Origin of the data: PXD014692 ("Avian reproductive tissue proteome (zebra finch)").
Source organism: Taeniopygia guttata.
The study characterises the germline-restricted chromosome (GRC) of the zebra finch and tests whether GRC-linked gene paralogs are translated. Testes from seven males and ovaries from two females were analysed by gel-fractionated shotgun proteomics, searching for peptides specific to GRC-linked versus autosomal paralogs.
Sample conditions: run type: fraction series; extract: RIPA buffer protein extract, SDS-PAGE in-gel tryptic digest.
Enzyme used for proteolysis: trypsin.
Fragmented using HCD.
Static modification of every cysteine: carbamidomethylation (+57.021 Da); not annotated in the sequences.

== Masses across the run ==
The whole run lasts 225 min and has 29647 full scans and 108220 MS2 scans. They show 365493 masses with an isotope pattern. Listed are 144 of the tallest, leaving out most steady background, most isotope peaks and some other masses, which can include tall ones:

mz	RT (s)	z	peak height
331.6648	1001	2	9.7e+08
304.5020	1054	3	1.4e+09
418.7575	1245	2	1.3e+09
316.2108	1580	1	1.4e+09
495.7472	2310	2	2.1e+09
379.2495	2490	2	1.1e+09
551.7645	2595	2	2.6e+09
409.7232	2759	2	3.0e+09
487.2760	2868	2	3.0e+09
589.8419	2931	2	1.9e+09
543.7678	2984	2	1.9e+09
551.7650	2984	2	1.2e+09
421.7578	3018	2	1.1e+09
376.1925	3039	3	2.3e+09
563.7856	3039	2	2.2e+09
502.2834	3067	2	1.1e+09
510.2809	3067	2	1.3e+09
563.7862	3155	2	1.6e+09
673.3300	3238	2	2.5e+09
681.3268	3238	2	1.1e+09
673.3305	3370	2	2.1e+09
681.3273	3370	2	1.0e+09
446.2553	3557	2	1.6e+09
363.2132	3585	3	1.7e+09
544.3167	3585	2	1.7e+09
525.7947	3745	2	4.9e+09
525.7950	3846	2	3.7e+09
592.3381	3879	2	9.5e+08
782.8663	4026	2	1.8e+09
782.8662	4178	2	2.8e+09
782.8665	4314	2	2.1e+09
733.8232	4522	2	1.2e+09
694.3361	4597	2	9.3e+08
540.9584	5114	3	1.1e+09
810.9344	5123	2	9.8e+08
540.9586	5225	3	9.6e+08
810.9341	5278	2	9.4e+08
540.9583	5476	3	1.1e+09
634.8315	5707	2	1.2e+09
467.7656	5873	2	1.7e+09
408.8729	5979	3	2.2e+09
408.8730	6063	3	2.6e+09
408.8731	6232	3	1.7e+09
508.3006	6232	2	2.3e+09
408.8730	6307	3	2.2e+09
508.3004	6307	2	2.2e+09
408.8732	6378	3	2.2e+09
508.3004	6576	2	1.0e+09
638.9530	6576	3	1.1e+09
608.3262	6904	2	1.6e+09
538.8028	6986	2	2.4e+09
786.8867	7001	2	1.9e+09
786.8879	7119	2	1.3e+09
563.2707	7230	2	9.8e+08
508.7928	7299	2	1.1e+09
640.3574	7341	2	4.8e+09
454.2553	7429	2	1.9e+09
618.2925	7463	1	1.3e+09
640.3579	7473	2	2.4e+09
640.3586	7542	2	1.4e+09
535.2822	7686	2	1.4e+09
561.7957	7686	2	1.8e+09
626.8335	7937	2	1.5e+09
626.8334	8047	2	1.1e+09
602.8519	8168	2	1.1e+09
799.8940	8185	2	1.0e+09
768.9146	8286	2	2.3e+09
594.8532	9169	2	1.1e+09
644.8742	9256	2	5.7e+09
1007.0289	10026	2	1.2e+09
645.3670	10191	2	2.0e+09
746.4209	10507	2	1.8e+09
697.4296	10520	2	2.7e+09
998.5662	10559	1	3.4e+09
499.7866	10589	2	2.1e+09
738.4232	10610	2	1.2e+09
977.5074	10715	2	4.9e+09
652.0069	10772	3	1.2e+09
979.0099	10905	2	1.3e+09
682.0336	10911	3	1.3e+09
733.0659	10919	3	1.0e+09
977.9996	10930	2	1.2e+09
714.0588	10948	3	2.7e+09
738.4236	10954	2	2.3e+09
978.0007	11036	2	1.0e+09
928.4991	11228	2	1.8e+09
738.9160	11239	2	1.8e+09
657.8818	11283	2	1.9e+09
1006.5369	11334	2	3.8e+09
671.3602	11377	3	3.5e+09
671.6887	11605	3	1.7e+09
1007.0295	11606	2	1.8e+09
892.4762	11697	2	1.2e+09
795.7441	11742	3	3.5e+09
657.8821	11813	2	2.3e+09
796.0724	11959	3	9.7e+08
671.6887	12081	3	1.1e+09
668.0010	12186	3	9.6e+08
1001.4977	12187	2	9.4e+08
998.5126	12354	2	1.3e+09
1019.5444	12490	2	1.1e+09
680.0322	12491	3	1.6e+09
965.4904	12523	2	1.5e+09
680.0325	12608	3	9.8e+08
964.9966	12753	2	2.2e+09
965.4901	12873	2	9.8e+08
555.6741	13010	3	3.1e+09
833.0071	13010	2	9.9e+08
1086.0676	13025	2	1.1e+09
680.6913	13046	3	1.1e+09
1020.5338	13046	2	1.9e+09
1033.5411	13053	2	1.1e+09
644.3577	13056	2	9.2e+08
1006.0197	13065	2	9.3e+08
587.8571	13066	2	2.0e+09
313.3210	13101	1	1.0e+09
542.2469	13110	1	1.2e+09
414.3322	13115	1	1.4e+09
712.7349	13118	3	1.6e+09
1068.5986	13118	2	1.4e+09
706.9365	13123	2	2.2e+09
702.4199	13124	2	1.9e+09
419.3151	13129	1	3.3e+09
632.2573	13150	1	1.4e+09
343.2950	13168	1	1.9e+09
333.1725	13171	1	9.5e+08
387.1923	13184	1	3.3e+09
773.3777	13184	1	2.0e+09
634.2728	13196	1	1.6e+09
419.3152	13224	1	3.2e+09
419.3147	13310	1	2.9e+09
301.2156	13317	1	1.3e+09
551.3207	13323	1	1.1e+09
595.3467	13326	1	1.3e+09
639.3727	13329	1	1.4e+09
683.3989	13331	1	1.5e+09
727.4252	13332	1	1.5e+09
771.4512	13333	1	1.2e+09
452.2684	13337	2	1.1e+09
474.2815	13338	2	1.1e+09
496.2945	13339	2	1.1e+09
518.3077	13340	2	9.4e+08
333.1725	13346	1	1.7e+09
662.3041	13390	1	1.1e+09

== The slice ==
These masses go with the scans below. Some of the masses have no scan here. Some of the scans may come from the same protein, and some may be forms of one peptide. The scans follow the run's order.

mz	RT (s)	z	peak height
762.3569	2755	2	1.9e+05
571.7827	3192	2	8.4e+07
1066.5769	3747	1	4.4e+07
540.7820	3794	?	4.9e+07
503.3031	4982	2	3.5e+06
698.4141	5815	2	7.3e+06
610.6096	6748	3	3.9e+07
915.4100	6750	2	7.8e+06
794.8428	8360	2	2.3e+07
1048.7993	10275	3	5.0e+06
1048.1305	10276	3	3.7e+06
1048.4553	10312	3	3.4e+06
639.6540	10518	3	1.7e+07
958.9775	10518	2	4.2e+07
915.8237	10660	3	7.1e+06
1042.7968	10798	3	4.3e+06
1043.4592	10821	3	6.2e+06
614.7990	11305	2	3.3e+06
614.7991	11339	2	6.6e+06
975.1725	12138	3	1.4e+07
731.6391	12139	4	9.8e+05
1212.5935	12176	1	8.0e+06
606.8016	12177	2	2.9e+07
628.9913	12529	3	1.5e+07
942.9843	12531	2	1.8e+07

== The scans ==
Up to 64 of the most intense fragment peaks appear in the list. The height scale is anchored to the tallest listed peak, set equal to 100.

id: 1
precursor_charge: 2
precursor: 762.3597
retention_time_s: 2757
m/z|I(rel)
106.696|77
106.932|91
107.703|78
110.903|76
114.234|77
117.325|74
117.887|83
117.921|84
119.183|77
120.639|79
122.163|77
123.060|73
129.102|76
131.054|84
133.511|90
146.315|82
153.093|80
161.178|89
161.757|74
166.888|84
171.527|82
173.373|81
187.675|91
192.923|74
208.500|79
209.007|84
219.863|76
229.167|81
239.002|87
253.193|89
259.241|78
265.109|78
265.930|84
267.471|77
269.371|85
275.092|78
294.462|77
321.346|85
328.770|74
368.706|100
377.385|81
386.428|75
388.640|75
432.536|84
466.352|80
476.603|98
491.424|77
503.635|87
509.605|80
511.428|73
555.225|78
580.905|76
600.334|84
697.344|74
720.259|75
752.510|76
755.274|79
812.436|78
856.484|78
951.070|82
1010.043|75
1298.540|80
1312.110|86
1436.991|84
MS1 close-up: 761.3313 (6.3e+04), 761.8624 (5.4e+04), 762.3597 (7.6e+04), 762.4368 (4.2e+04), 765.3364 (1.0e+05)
Interpreted peaks:
m/z 812.44: y7
m/z 129.10: y1-18
Candidate peptides:
1) KDM(ox)SSM(ox)ISSYSKK, probability 0.50
Protein: Centromere protein F (CENPF, H0YXH3), if the peptide is right

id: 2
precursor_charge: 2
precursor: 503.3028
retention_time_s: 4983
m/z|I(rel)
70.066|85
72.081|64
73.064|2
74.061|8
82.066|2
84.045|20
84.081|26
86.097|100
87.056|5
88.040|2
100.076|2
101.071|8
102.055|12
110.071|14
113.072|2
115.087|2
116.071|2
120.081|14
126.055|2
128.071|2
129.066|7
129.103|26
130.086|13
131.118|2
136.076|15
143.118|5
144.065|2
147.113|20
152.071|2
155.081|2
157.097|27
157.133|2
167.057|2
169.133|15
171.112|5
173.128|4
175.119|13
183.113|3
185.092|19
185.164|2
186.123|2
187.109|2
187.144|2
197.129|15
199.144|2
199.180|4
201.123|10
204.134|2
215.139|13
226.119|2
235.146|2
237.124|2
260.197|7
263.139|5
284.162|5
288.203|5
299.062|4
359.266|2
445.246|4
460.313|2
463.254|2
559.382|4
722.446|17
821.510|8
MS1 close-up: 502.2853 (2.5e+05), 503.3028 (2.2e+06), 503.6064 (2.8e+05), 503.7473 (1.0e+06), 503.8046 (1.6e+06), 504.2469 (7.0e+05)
Interpreted peaks:
m/z 147.11: y1
m/z 260.20: y2
m/z 359.27: y3
m/z 460.31: y4
m/z 559.38: y5
m/z 722.45: y6
m/z 821.51: y7
m/z 185.09: b2
m/z 284.16: b3
m/z 129.10: y1-18
m/z 130.09: y1-17
m/z 157.10: a2
m/z 169.13: int. PV-28
m/z 173.13: int. VT-28
m/z 183.11: int. VT-18
m/z 197.13: int. PV
m/z 201.12: int. VT
m/z 235.15: int. VY-28
m/z 263.14: int. VY
m/z 463.25: int. VYVT
m/z 70.07: P immonium
m/z 72.08: V immonium
m/z 74.06: T immonium
m/z 84.08: K-17 immonium
m/z 86.10: L/I immonium
m/z 136.08: Y immonium
Candidate peptides:
1) SPVYVTVLK, probability 0.99
Protein: Aminopeptidase (NPEPPS, H0YYU5)

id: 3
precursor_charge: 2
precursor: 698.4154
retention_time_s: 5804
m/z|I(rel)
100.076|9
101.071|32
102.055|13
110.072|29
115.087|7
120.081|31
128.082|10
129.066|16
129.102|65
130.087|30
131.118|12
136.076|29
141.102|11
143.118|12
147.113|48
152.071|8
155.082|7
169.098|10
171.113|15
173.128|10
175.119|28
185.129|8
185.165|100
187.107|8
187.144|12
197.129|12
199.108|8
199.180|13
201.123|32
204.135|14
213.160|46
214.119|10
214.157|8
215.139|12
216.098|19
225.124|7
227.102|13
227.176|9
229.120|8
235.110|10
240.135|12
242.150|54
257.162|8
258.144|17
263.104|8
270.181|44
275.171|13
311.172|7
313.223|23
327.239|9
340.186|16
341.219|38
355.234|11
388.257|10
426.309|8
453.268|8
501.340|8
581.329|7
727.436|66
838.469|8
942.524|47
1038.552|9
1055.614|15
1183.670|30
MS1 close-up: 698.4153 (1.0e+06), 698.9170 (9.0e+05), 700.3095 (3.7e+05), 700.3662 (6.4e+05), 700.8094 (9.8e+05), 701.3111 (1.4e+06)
Interpreted peaks:
m/z 147.11: y1
m/z 275.17: y2
m/z 388.26: y3
m/z 501.34: y4
m/z 727.44: y6
m/z 942.52: y8
m/z 1055.61: y9
m/z 1183.67: y11
m/z 213.16: b2
m/z 270.18: b3
m/z 341.22: b4
m/z 129.10: y1-18
m/z 130.09: y1-17
m/z 257.16: y2-18
m/z 258.14: y2-17
m/z 838.47: y7-17
m/z 185.17: a2
m/z 313.22: a4
m/z 129.07: int. GA
m/z 143.12: int. LG-28
m/z 171.11: int. LG
m/z 173.13: int. IS-28
m/z 185.13: int. AI
m/z 199.11: int. PE-28
m/z 199.18: int. LI-28
m/z 201.12: int. IS
m/z 214.16: int. IQ-28
m/z 216.10: int. SQ
m/z 227.10: int. PE
m/z 227.18: int. LI
m/z 242.15: int. IQ
m/z 340.19: int. PEL
m/z 355.23: int. LIQ
m/z 453.27: int. PELI
m/z 581.33: int. PELIQ
m/z 101.07: Q immonium
m/z 102.06: E immonium
Candidate peptides:
1) VLGAISQPELIQK, probability 0.99
Protein: Aminopeptidase (NPEPPS, H0YYU5)

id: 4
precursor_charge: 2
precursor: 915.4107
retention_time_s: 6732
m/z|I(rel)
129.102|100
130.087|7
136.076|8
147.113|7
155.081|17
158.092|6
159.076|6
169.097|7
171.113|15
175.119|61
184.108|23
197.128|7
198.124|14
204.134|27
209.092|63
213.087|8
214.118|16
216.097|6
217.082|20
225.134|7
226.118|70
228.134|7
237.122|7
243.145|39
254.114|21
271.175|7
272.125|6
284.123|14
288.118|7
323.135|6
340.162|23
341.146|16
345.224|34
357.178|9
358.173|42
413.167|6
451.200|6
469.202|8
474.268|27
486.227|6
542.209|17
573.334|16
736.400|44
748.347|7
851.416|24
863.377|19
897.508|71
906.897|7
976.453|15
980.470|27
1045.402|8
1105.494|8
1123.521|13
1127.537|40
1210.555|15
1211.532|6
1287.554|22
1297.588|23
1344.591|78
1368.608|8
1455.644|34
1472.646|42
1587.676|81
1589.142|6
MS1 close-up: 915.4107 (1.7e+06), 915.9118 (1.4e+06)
Interpreted peaks:
m/z 175.12: y1
m/z 345.22: y3
m/z 474.27: y4
m/z 573.33: y5
m/z 736.40: y6
m/z 980.47: y8
m/z 1127.54: y9
m/z 1287.55: y10
m/z 1344.59: y11
m/z 1472.65: y12
m/z 1587.68: y13
m/z 243.15: b2
m/z 358.17: b3
m/z 486.23: b4
m/z 158.09: y1-17
m/z 271.18: y2-17
m/z 225.13: b2-18
m/z 226.12: b2-17
m/z 340.16: b3-18
m/z 341.15: b3-17
m/z 469.20: b4-17
m/z 906.90: parent-17^2
m/z 171.11: int. GL
m/z 136.08: Y immonium
Candidate peptides:
1) NKDQGCFEDYVEGLR, probability 0.99
Protein: Myosin, light chain 6, alkali, smooth muscle and non-muscle (MYL6, A0A674H1F7)

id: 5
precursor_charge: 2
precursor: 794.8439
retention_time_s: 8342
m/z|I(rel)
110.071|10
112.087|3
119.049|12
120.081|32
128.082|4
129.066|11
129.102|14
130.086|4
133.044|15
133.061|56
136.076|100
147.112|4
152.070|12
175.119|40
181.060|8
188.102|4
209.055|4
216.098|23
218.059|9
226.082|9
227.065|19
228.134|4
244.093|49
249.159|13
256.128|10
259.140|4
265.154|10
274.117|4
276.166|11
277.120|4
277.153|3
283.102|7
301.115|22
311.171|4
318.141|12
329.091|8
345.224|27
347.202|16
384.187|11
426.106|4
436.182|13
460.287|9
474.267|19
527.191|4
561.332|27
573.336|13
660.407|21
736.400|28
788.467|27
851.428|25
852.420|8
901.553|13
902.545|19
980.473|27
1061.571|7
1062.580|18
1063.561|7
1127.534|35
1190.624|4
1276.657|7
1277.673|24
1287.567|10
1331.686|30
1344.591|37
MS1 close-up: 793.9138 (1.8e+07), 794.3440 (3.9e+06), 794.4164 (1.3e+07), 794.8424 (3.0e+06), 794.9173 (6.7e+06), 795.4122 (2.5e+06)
Interpreted peaks:
m/z 175.12: y1
m/z 345.22: y3
m/z 474.27: y4
m/z 573.34: y5
m/z 736.40: y6
m/z 851.43: y7
m/z 980.47: y8
m/z 1127.53: y9
m/z 1287.57: y10
m/z 1344.59: y11
m/z 244.09: b2
m/z 301.12: b3
m/z 226.08: b2-18
m/z 227.07: b2-17
m/z 283.10: b3-18
m/z 216.10: a2
m/z 218.06: int. GC
m/z 277.12: int. FE
m/z 112.09: R-17 immonium
m/z 120.08: F immonium
m/z 133.04: C(cam) immonium
m/z 136.08: Y immonium
Candidate peptides:
1) DQGCFEDYVEGLR selected as M+1, probability 0.99
Protein: Myosin, light chain 6, alkali, smooth muscle and non-muscle (MYL6, A0A674H1F7)

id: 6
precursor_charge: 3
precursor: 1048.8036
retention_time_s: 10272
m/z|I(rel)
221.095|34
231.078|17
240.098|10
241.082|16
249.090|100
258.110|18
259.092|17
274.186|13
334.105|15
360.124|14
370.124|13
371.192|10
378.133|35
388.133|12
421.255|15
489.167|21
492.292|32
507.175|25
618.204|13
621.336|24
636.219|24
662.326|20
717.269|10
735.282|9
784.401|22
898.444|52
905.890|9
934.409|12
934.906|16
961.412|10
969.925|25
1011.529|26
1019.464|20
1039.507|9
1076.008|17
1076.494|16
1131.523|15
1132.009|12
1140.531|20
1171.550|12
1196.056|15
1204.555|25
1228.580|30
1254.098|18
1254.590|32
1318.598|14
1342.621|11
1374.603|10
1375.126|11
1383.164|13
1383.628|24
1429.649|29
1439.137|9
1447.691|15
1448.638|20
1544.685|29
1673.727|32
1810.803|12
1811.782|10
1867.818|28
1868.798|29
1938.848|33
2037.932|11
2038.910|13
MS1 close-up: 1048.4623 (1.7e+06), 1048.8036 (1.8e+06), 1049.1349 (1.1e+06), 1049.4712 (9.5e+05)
Interpreted peaks:
m/z 274.19: y2
m/z 421.26: y3
m/z 492.29: y4
m/z 621.34: y5
m/z 784.40: y6
m/z 898.44: y7
m/z 1011.53: y8
m/z 1171.55: y9
m/z 1228.58: y10
m/z 1342.62: y11
m/z 1429.65: y12
m/z 1544.69: y13
m/z 1673.73: y14
m/z 1810.80: y15
m/z 905.89: y15^2
m/z 1867.82: y16
m/z 934.41: y16^2
m/z 1938.85: y17
m/z 969.93: y17^2
m/z 2037.93: y18
m/z 1019.46: y18^2
m/z 1076.01: y19^2
m/z 1254.10: y22^2
m/z 1318.60: y23^2
m/z 249.09: b2
m/z 378.13: b3
m/z 507.18: b4
m/z 636.22: b5
m/z 735.28: b6
m/z 1204.56: b10
m/z 961.41: y17-17^2
m/z 1131.52: y20-17^2
m/z 1196.06: y21-17^2
m/z 1374.60: y24-17^2
m/z 1439.14: y25-17^2
m/z 231.08: b2-18
m/z 360.12: b3-18
m/z 489.17: b4-18
m/z 618.20: b5-18
m/z 717.27: b6-18
m/z 221.10: a2
m/z 240.10: int. EQ-18
m/z 241.08: int. EE-18
m/z 258.11: int. EQ
m/z 259.09: int. EE
m/z 370.12: int. EEE-18
m/z 371.19: int. EQL
m/z 388.13: int. EEE
m/z 934.91: y16^2 13C
m/z 1254.59: y22^2 13C
Candidate peptides:
1) M(ox)TEEEVEQLVAGHEDSNGCINYEAFVR selected as M+2, probability 0.95
Protein: Myosin, light chain 6, alkali, smooth muscle and non-muscle (MYL6, A0A674H1F7)

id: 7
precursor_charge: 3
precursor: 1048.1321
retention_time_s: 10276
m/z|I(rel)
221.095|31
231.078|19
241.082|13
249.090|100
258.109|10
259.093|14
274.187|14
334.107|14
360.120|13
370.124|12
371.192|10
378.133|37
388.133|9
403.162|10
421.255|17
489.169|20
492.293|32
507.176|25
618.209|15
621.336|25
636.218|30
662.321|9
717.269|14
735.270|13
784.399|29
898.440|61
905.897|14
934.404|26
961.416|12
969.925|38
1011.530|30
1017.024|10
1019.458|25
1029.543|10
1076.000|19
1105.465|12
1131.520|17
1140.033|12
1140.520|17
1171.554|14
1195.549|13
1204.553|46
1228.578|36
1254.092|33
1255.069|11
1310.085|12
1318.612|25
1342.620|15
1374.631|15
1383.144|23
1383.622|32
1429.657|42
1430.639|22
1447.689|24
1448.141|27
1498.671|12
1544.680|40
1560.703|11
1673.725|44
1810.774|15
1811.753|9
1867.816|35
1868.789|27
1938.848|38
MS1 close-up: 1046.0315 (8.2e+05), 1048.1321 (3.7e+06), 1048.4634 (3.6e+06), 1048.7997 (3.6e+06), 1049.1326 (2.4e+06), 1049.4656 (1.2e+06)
Interpreted peaks:
m/z 274.19: y2
m/z 421.26: y3
m/z 492.29: y4
m/z 621.34: y5
m/z 784.40: y6
m/z 898.44: y7
m/z 1011.53: y8
m/z 1171.55: y9
m/z 1228.58: y10
m/z 1342.62: y11
m/z 1429.66: y12
m/z 1544.68: y13
m/z 1673.73: y14
m/z 1810.77: y15
m/z 905.90: y15^2
m/z 1867.82: y16
m/z 934.40: y16^2
m/z 1938.85: y17
m/z 969.93: y17^2
m/z 1019.46: y18^2
m/z 1076.00: y19^2
m/z 1140.03: y20^2
m/z 1254.09: y22^2
m/z 1318.61: y23^2
m/z 249.09: b2
m/z 378.13: b3
m/z 507.18: b4
m/z 636.22: b5
m/z 1105.47: b9
m/z 1204.55: b10
m/z 961.42: y17-17^2
m/z 1131.52: y20-17^2
m/z 1195.55: y21-18^2
m/z 1310.09: y23-17^2
m/z 231.08: b2-18
m/z 360.12: b3-18
m/z 489.17: b4-18
m/z 618.21: b5-18
m/z 717.27: b6-18
m/z 221.10: a2
m/z 241.08: int. EE-18
m/z 258.11: int. EQ
m/z 259.09: int. EE
m/z 370.12: int. EEE-18
m/z 371.19: int. EQL
m/z 388.13: int. EEE
Candidate peptides:
1) M(ox)TEEEVEQLVAGHEDSNGCINYEAFVR, probability 0.99
Protein: Myosin, light chain 6, alkali, smooth muscle and non-muscle (MYL6, A0A674H1F7)

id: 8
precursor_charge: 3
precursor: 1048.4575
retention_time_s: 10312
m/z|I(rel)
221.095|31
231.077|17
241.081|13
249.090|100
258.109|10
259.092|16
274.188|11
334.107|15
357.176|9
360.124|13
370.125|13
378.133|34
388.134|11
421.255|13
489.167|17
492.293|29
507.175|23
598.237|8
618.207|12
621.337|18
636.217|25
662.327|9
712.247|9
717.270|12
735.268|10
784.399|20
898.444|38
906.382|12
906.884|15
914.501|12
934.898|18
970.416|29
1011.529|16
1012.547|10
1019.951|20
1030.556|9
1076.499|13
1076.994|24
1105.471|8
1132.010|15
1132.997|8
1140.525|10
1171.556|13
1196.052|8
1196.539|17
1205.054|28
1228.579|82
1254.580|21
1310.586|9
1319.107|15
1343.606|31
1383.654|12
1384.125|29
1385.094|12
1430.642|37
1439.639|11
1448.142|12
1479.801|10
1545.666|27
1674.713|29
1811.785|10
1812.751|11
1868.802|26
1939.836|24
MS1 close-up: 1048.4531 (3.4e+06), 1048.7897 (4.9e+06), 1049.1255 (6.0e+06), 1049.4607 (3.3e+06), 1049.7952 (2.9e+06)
Against scan 7, the neutral mass is about 0.98 Da heavier. Recurring here: that scan's y3, y4, y5, y6, y7, y8, y9 and y10. Moved by the same mass: scan 7's y11 to 1343.61, y12 to 1430.64, y13 to 1545.67, y14 to 1674.71, y15 to 1811.79.
Interpreted peaks:
m/z 274.19: y2
m/z 421.26: y3
m/z 492.29: y4
m/z 621.34: y5
m/z 784.40: y6
m/z 898.44: y7
m/z 1011.53: y8
m/z 1171.56: y9
m/z 1228.58: y10
m/z 1343.61: y11
m/z 1430.64: y12
m/z 1545.67: y13
m/z 1674.71: y14
m/z 1811.79: y15
m/z 906.38: y15^2
m/z 1868.80: y16
m/z 934.90: y16^2
m/z 1939.84: y17
m/z 970.42: y17^2
m/z 1019.95: y18^2
m/z 1076.50: y19^2
m/z 1140.53: y20^2
m/z 1205.05: y21^2
m/z 1254.58: y22^2
m/z 1319.11: y23^2
m/z 1448.14: y25^2
m/z 249.09: b2
m/z 378.13: b3
m/z 507.18: b4
m/z 636.22: b5
m/z 1105.47: b9
m/z 1132.01: y20-17^2
m/z 1196.05: y21-18^2
m/z 1196.54: y21-17^2
m/z 1310.59: y23-17^2
m/z 1439.64: y25-17^2
m/z 231.08: b2-18
m/z 360.12: b3-18
m/z 489.17: b4-18
m/z 618.21: b5-18
m/z 717.27: b6-18
m/z 221.10: a2
m/z 241.08: int. EE-18
m/z 258.11: int. EQ
m/z 259.09: int. EE
m/z 357.18: int. VEQ
m/z 370.13: int. EEE-18
m/z 388.13: int. EEE
m/z 906.88: y15^2 13C
m/z 1076.99: y19^2 13C
Candidate peptides:
1) M(ox)TEEEVEQLVAGHEDSN(deam)GCINYEAFVR, probability 0.99
Protein: Myosin, light chain 6, alkali, smooth muscle and non-muscle (MYL6, A0A674H1F7)

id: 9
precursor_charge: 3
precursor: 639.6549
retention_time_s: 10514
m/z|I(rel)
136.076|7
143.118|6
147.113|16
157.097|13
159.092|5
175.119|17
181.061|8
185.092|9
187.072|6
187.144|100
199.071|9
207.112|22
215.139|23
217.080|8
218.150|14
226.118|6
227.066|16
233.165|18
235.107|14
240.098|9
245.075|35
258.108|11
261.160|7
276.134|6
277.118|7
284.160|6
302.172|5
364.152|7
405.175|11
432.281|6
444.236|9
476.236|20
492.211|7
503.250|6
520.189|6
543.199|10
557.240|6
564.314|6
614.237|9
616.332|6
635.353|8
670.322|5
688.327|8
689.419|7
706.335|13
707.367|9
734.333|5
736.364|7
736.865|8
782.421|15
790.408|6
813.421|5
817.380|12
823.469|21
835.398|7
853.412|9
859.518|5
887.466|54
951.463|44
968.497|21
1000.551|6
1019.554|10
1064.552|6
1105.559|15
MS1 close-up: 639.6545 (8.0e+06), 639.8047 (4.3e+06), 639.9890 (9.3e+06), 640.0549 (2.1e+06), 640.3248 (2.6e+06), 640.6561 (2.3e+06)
Interpreted peaks:
m/z 147.11: y1
m/z 218.15: y2
m/z 432.28: y4
m/z 951.46: y8
m/z 476.24: y8^2
m/z 1064.55: y9
m/z 215.14: b2
m/z 302.17: b3
m/z 706.34: b6
m/z 853.41: b7
m/z 790.41: y7-64
m/z 887.47: y8-64
m/z 444.24: y8-64^2
m/z 1000.55: y9-64
m/z 284.16: b3-18
m/z 688.33: b6-18
m/z 835.40: b7-18
m/z 187.14: a2
m/z 364.15: int. SFE
m/z 405.18: int. FEQ
m/z 492.21: int. SFEQ
m/z 520.19: int. PM(ox)M(ox)Q
Candidate peptides:
1) TLSFEQFLPM(ox)M(ox)QTIAK, probability 0.99
Protein: Myosin, light chain 6, alkali, smooth muscle and non-muscle (MYL6, A0A674H1F7)

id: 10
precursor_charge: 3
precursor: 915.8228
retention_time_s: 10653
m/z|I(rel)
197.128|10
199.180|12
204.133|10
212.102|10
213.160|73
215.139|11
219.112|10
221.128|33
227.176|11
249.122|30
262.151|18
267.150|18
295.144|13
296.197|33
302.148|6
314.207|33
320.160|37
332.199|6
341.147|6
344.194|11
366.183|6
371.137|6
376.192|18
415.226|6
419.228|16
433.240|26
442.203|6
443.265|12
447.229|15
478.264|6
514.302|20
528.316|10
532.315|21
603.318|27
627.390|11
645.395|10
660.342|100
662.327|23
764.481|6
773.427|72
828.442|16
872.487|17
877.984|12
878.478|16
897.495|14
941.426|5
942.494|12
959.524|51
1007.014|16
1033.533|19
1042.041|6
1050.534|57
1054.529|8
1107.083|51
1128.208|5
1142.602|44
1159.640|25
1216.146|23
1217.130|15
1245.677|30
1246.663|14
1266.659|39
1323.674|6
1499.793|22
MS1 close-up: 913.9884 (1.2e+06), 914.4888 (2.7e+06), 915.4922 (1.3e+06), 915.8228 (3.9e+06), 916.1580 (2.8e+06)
Interpreted peaks:
m/z 262.15: y2
m/z 376.19: y4
m/z 447.23: y5
m/z 603.32: y7
m/z 660.34: y8
m/z 773.43: y9
m/z 872.49: y10
m/z 959.52: y11
m/z 1159.64: y13
m/z 1499.79: y16
m/z 828.44: y17^2
m/z 877.98: y18^2
m/z 942.49: y19^2
m/z 1007.01: y20^2
m/z 1050.53: y21^2
m/z 1107.08: y22^2
m/z 1142.60: y23^2
m/z 1216.15: y24^2
m/z 1266.66: y25^2
m/z 213.16: b2
m/z 314.21: b3
m/z 532.32: b5
m/z 645.40: b6
m/z 1245.68: b11
m/z 302.15: y3-17
m/z 1042.04: y21-17^2
m/z 296.20: b3-18
m/z 443.27: b4-18
m/z 514.30: b5-18
m/z 627.39: b6-18
m/z 197.13: int. LT-18
m/z 215.14: int. LT
m/z 219.11: int. FA
m/z 221.13: int. TF-28
m/z 249.12: int. TF
m/z 320.16: int. TFA
m/z 332.20: int. FAL
m/z 341.15: int. PQD
m/z 419.23: int. FALS
m/z 433.24: int. LTFA
m/z 878.48: y18^2 13C
Candidate peptides:
1) VLTFALSEEVRPQDTVSVIGGVAGGSR selected as M+1, probability 0.99
Protein: Aminopeptidase (NPEPPS, H0YYU5)

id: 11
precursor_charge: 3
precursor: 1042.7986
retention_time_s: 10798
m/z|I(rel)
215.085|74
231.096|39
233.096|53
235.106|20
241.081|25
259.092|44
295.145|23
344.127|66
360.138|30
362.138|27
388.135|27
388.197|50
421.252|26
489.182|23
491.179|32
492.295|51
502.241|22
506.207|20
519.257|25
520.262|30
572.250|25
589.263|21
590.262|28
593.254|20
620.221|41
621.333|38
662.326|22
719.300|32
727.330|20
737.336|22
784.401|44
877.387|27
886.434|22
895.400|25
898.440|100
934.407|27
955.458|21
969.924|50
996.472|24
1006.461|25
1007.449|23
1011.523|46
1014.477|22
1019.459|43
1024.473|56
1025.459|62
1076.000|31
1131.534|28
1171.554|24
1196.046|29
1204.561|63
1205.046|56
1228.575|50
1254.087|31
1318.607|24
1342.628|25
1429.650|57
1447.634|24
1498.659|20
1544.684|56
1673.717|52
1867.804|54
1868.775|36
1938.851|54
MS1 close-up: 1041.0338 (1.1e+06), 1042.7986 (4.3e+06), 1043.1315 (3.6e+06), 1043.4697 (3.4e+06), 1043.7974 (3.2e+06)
Relative to scan 7, this peptide measures about 16.00 Da lighter. Shared peaks include that scan's y16, y16^2, y17, y17^2, y18^2, y19^2, y22^2 and y23^2. Shifted by that mass: scan 7's b2 to 233.10, b3 to 362.14, b4 to 491.18, b5 to 620.22.
Interpreted peaks:
m/z 421.25: y3
m/z 492.30: y4
m/z 621.33: y5
m/z 784.40: y6
m/z 898.44: y7
m/z 1011.52: y8
m/z 1171.55: y9
m/z 1228.58: y10
m/z 1342.63: y11
m/z 1429.65: y12
m/z 1544.68: y13
m/z 1673.72: y14
m/z 1867.80: y16
m/z 934.41: y16^2
m/z 1938.85: y17
m/z 969.92: y17^2
m/z 1019.46: y18^2
m/z 1076.00: y19^2
m/z 1204.56: y21^2
m/z 1254.09: y22^2
m/z 1318.61: y23^2
m/z 1447.63: y25^2
m/z 233.10: b2
m/z 362.14: b3
m/z 491.18: b4
m/z 620.22: b5
m/z 719.30: b6
m/z 727.33: b13^2
m/z 1131.53: y20-17^2
m/z 1196.05: y21-17^2
m/z 215.09: b2-18
m/z 344.13: b3-18
m/z 231.10: int. TE
m/z 241.08: int. EE-18
m/z 259.09: int. EE
m/z 360.14: int. TEE
m/z 388.14: int. EEE
m/z 489.18: int. TEEE
Candidate peptides:
1) MTEEEVEQLVAGHEDSNGCINYEAFVR, probability 0.99
Protein: Myosin, light chain 6, alkali, smooth muscle and non-muscle (MYL6, A0A674H1F7)

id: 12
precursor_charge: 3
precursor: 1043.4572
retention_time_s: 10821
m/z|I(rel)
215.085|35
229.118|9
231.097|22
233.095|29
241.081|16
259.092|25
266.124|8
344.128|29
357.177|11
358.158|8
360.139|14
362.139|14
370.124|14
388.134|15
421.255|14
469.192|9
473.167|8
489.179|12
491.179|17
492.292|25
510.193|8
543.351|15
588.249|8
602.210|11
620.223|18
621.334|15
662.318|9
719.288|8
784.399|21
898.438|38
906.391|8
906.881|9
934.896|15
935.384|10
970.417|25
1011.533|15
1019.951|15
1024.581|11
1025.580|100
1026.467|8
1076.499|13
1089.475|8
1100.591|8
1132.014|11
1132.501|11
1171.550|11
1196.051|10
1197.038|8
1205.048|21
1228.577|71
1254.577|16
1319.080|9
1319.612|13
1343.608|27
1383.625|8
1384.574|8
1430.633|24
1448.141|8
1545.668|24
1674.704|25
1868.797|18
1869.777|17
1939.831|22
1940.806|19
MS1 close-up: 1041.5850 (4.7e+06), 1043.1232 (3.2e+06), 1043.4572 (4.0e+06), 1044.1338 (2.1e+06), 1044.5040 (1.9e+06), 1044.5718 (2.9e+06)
Interpreted peaks:
m/z 421.26: y3
m/z 492.29: y4
m/z 621.33: y5
m/z 784.40: y6
m/z 898.44: y7
m/z 1011.53: y8
m/z 1171.55: y9
m/z 1228.58: y10
m/z 1343.61: y11
m/z 1430.63: y12
m/z 1545.67: y13
m/z 1674.70: y14
m/z 906.39: y15^2
m/z 1868.80: y16
m/z 934.90: y16^2
m/z 1939.83: y17
m/z 970.42: y17^2
m/z 1019.95: y18^2
m/z 1076.50: y19^2
m/z 1205.05: y21^2
m/z 1254.58: y22^2
m/z 1319.08: y23^2
m/z 1383.63: y24^2
m/z 1448.14: y25^2
m/z 233.10: b2
m/z 362.14: b3
m/z 491.18: b4
m/z 620.22: b5
m/z 719.29: b6
m/z 1089.48: b9
m/z 1132.01: y20-17^2
m/z 1196.05: y21-18^2
m/z 215.09: b2-18
m/z 344.13: b3-18
m/z 473.17: b4-18
m/z 602.21: b5-18
m/z 229.12: int. EV
m/z 231.10: int. TE
m/z 241.08: int. EE-18
m/z 259.09: int. EE
m/z 266.12: int. AGH
m/z 357.18: int. VEQ
m/z 358.16: int. EEV
m/z 360.14: int. TEE
m/z 370.12: int. EEE-18
m/z 388.13: int. EEE
m/z 489.18: int. TEEE
Candidate peptides:
1) MTEEEVEQLVAGHEDSN(deam)GCINYEAFVR selected as M+1, probability 0.90
Protein: Myosin, light chain 6, alkali, smooth muscle and non-muscle (MYL6, A0A674H1F7)

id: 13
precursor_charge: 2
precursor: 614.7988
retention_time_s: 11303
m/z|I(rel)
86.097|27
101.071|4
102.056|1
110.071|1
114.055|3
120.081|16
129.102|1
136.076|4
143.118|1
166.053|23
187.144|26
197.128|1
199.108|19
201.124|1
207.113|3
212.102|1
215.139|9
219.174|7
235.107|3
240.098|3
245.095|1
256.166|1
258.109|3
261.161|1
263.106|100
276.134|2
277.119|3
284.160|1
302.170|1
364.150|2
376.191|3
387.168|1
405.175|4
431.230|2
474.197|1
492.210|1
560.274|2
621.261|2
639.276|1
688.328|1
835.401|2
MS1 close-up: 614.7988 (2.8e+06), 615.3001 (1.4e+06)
Against scan 9, this peptide measures about 688.36 Da lighter. Shared peaks include scan 9's b2 and b3. Moved by the same mass: that scan's y8 to 263.11 (y2 here), y9 to 376.19 (y3 here).
Interpreted peaks:
m/z 166.05: y1
m/z 263.11: y2
m/z 376.19: y3
m/z 215.14: b2
m/z 302.17: b3
m/z 199.11: y2-64
m/z 245.10: y2-18
m/z 197.13: b2-18
m/z 284.16: b3-18
m/z 431.23: b4-18
m/z 560.27: b5-18
m/z 688.33: b6-18
m/z 835.40: b7-18
m/z 187.14: a2
m/z 201.12: int. LS
m/z 207.11: int. SF-28
m/z 235.11: int. SF
m/z 240.10: int. EQ-18
m/z 258.11: int. EQ
m/z 261.16: int. FL
m/z 276.13: int. QF
m/z 277.12: int. FE
m/z 364.15: int. SFE
m/z 387.17: int. FEQ-18
m/z 405.18: int. FEQ
m/z 492.21: int. SFEQ
m/z 86.10: L/I immonium
m/z 101.07: Q immonium
m/z 102.06: E immonium
m/z 120.08: F immonium
Candidate peptides:
1) TLSFEQFLPM(ox), probability 0.99
Protein: Myosin, light chain 6, alkali, smooth muscle and non-muscle (MYL6, A0A674H1F7)

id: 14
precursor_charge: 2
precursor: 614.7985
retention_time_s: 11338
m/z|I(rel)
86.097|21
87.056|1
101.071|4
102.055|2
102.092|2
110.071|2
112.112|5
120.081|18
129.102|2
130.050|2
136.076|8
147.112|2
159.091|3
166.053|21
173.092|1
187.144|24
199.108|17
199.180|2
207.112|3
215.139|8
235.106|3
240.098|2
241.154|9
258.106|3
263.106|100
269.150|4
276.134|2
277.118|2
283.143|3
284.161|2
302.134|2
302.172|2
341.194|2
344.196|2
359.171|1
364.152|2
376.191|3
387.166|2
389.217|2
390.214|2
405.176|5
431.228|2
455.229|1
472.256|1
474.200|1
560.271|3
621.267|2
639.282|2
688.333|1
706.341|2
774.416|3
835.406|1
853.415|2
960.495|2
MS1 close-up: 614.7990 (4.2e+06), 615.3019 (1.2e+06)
Same precursor as scan 13. The peaks in common include that scan's b2, b3, y1, y2 and y3.
Interpreted peaks:
m/z 166.05: y1
m/z 263.11: y2
m/z 376.19: y3
m/z 215.14: b2
m/z 302.17: b3
m/z 706.34: b6
m/z 853.42: b7
m/z 199.11: y2-64
m/z 284.16: b3-18
m/z 431.23: b4-18
m/z 560.27: b5-18
m/z 688.33: b6-18
m/z 835.41: b7-18
m/z 187.14: a2
m/z 207.11: int. SF-28
m/z 235.11: int. SF
m/z 240.10: int. EQ-18
m/z 258.11: int. EQ
m/z 276.13: int. QF
m/z 277.12: int. FE
m/z 364.15: int. SFE
m/z 387.17: int. FEQ-18
m/z 389.22: int. QFL
m/z 405.18: int. FEQ
m/z 86.10: L/I immonium
m/z 101.07: Q immonium
m/z 102.06: E immonium
m/z 120.08: F immonium
Candidate peptides:
1) TLSFEQFLPM(ox), probability 0.98
Protein: Myosin, light chain 6, alkali, smooth muscle and non-muscle (MYL6, A0A674H1F7)

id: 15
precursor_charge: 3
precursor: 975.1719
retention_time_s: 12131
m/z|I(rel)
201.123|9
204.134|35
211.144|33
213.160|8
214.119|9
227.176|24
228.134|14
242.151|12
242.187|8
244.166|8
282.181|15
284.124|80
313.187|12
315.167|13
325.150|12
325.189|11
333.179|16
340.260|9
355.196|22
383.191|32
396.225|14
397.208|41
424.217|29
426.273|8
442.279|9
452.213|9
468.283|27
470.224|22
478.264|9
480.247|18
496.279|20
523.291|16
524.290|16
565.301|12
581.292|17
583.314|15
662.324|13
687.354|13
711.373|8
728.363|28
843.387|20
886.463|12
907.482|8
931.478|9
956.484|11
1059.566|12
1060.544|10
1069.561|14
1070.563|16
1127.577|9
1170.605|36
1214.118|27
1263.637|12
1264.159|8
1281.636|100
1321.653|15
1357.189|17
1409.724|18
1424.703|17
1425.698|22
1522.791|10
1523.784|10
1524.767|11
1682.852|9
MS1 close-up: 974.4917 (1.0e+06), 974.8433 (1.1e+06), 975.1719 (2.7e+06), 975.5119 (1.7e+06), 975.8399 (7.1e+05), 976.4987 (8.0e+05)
Interpreted peaks:
m/z 204.13: y2
m/z 333.18: y3
m/z 480.25: y4
m/z 581.29: y5
m/z 728.36: y6
m/z 843.39: y7
m/z 956.48: y8
m/z 1069.56: y9
m/z 1281.64: y11
m/z 1409.72: y12
m/z 1682.85: y14
m/z 1170.61: y20^2
m/z 1214.12: y21^2
m/z 1263.64: y22^2
m/z 211.14: b2
m/z 282.18: b3
m/z 397.21: b4
m/z 496.28: b5
m/z 583.31: b6
m/z 907.48: b9
m/z 1070.56: b10
m/z 1127.58: b11
m/z 315.17: y3-18
m/z 470.22: y8-17^2
m/z 478.26: b5-18
m/z 565.30: b6-18
m/z 468.28: a5
m/z 227.18: int. LI
m/z 228.13: int. LN
m/z 242.19: int. LK
m/z 284.12: int. PAD
m/z 325.19: int. PLN
m/z 383.19: int. PADV
Candidate peptides:
1) LPADVSPLNYGLCLKPDLIDFTFEGK selected as M+1, probability 0.99
Protein: Aminopeptidase (NPEPPS, H0YYU5)

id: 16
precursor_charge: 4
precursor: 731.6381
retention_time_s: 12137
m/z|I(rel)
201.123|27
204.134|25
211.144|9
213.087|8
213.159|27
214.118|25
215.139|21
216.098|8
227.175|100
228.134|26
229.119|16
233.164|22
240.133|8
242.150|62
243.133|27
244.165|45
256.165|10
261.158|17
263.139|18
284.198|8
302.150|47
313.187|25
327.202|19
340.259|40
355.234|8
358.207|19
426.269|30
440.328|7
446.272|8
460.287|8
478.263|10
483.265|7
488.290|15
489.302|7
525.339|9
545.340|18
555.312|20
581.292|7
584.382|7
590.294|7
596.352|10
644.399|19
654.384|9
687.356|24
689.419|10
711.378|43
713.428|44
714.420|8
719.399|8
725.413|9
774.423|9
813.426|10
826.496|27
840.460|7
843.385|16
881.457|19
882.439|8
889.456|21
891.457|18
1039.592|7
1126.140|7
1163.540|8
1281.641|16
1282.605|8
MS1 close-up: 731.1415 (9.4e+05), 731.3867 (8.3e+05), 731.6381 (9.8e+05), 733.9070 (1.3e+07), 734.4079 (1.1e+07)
Interpreted peaks:
m/z 204.13: y2
m/z 581.29: y5
m/z 843.39: y7
m/z 1281.64: y11
m/z 211.14: b2
m/z 889.46: y15-18^2
m/z 478.26: b5-18
Candidate peptides:
1) LPADVSPLNYGLCLKPDLIDFTFEGK selected as M+1, probability 0.55
Protein: Aminopeptidase (NPEPPS, H0YYU5), if the peptide is right

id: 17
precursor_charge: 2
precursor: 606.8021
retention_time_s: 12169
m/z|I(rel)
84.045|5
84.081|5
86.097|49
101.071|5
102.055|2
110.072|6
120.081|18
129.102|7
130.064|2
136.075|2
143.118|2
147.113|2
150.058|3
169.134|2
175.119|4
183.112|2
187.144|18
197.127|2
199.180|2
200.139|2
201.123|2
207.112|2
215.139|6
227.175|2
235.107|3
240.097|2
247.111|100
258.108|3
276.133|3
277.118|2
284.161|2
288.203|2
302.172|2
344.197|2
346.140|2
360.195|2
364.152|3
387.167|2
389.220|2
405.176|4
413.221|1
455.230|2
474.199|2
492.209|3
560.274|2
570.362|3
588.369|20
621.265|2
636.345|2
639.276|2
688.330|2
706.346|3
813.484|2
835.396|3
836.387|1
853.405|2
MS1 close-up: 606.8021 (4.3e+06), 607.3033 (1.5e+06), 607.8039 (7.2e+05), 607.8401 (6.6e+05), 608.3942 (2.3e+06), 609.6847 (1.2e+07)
Compared with scan 14, the neutral mass is about 15.99 Da lighter. Shared peaks include that scan's b2, b3, b6 and b7. Shifted by that mass: scan 14's y1 to 150.06, y2 to 247.11, y3 to 360.20.
Interpreted peaks:
m/z 150.06: y1
m/z 247.11: y2
m/z 360.20: y3
m/z 215.14: b2
m/z 302.17: b3
m/z 706.35: b6
m/z 853.41: b7
m/z 197.13: b2-18
m/z 284.16: b3-18
m/z 560.27: b5-18
m/z 688.33: b6-18
m/z 835.40: b7-18
m/z 836.39: b7-17
m/z 187.14: a2
m/z 183.11: int. LS-18
m/z 201.12: int. LS
m/z 207.11: int. SF-28
m/z 235.11: int. SF
m/z 240.10: int. EQ-18
m/z 258.11: int. EQ
m/z 276.13: int. QF
m/z 277.12: int. FE
m/z 346.14: int. SFE-18
m/z 364.15: int. SFE
m/z 387.17: int. FEQ-18
m/z 389.22: int. QFL
m/z 405.18: int. FEQ
m/z 492.21: int. SFEQ
m/z 84.05: E-18 immonium
m/z 86.10: L/I immonium
m/z 101.07: Q immonium
m/z 102.06: E immonium
m/z 120.08: F immonium
Candidate peptides:
1) TLSFEQFLPM, probability 0.99
Protein: Myosin, light chain 6, alkali, smooth muscle and non-muscle (MYL6, A0A674H1F7)

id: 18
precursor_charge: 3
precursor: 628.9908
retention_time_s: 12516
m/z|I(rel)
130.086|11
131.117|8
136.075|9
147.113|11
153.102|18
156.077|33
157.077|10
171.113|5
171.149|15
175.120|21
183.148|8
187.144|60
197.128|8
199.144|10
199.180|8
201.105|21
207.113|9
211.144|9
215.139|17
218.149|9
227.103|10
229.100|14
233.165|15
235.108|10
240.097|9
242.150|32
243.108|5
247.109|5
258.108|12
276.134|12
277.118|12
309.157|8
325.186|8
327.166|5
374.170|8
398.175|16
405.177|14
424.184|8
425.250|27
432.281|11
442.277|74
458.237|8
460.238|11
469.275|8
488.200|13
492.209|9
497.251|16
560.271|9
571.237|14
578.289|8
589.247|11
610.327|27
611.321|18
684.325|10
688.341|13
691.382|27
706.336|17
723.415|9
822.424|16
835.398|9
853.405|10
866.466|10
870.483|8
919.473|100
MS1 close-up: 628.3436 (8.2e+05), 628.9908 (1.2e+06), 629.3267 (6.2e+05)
Compared with scan 9, this peptide measures about 31.99 Da lighter. The peaks in common include that scan's b2, b6, b7, y1, y2 and y4. Shifted by that mass, divided by the ion's charge: scan 9's y8 to 919.47, y8^2 to 460.24.
Interpreted peaks:
m/z 147.11: y1
m/z 218.15: y2
m/z 432.28: y4
m/z 691.38: y6
m/z 822.42: y7
m/z 919.47: y8
m/z 460.24: y8^2
m/z 215.14: b2
m/z 578.29: b5
m/z 706.34: b6
m/z 853.41: b7
m/z 130.09: y1-17
m/z 197.13: b2-18
m/z 560.27: b5-18
m/z 688.34: b6-18
m/z 835.40: b7-18
m/z 187.14: a2
m/z 405.18: int. FEQ
m/z 488.20: int. PMMQ
m/z 492.21: int. SFEQ
m/z 589.25: int. PMMQT
Candidate peptides:
1) TLSFEQFLPMMQTIAK, probability 0.99
Protein: Myosin, light chain 6, alkali, smooth muscle and non-muscle (MYL6, A0A674H1F7)

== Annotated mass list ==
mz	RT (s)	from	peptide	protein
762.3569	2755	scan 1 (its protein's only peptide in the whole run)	KDM(ox)SSM(ox)ISSYSKK (only a guess)	CENPF, if the peptide is right (rests on one peptide)
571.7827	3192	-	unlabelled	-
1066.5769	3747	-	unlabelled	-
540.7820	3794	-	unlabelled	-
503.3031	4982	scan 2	SPVYVTVLK	NPEPPS
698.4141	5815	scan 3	VLGAISQPELIQK	NPEPPS
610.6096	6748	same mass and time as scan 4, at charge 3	NKDQGCFEDYVEGLR	MYL6
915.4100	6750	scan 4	NKDQGCFEDYVEGLR	MYL6
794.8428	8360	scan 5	DQGCFEDYVEGLR selected as M+1	MYL6
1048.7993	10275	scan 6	M(ox)TEEEVEQLVAGHEDSNGCINYEAFVR selected as M+2	MYL6
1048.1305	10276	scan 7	M(ox)TEEEVEQLVAGHEDSNGCINYEAFVR	MYL6
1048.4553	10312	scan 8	M(ox)TEEEVEQLVAGHEDSN(deam)GCINYEAFVR	MYL6
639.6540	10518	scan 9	TLSFEQFLPM(ox)M(ox)QTIAK	MYL6
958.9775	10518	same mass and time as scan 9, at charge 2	TLSFEQFLPM(ox)M(ox)QTIAK	MYL6
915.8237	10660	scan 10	VLTFALSEEVRPQDTVSVIGGVAGGSR selected as M+1	NPEPPS
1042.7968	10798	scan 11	MTEEEVEQLVAGHEDSNGCINYEAFVR	MYL6
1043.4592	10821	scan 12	MTEEEVEQLVAGHEDSN(deam)GCINYEAFVR selected as M+1	MYL6
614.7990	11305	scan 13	TLSFEQFLPM(ox)	MYL6
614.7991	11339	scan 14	TLSFEQFLPM(ox)	MYL6
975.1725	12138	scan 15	LPADVSPLNYGLCLKPDLIDFTFEGK selected as M+1	NPEPPS
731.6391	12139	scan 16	LPADVSPLNYGLCLKPDLIDFTFEGK selected as M+1 (uncertain)	NPEPPS, if the peptide is right
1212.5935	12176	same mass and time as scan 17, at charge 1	TLSFEQFLPM	MYL6
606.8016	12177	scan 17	TLSFEQFLPM	MYL6
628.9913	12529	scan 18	TLSFEQFLPMMQTIAK	MYL6
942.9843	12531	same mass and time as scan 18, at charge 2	TLSFEQFLPMMQTIAK	MYL6

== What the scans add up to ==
- Scans 2, 3, 10 and 15: 4 peptides of Aminopeptidase (NPEPPS, H0YYU5). These scans cover residues 10-35, 701-709 and 738-777 of its 830 residues. Scan 16 may belong here too.
- Scans 4, 5, 6, 7, 8, 9, 11, 12, 13, 14, 17 and 18: 5 peptides of Myosin, light chain 6, alkali, smooth muscle and non-muscle (MYL6, A0A674H1F7). These scans cover residues 64-94 and 120-146 of its 151 residues.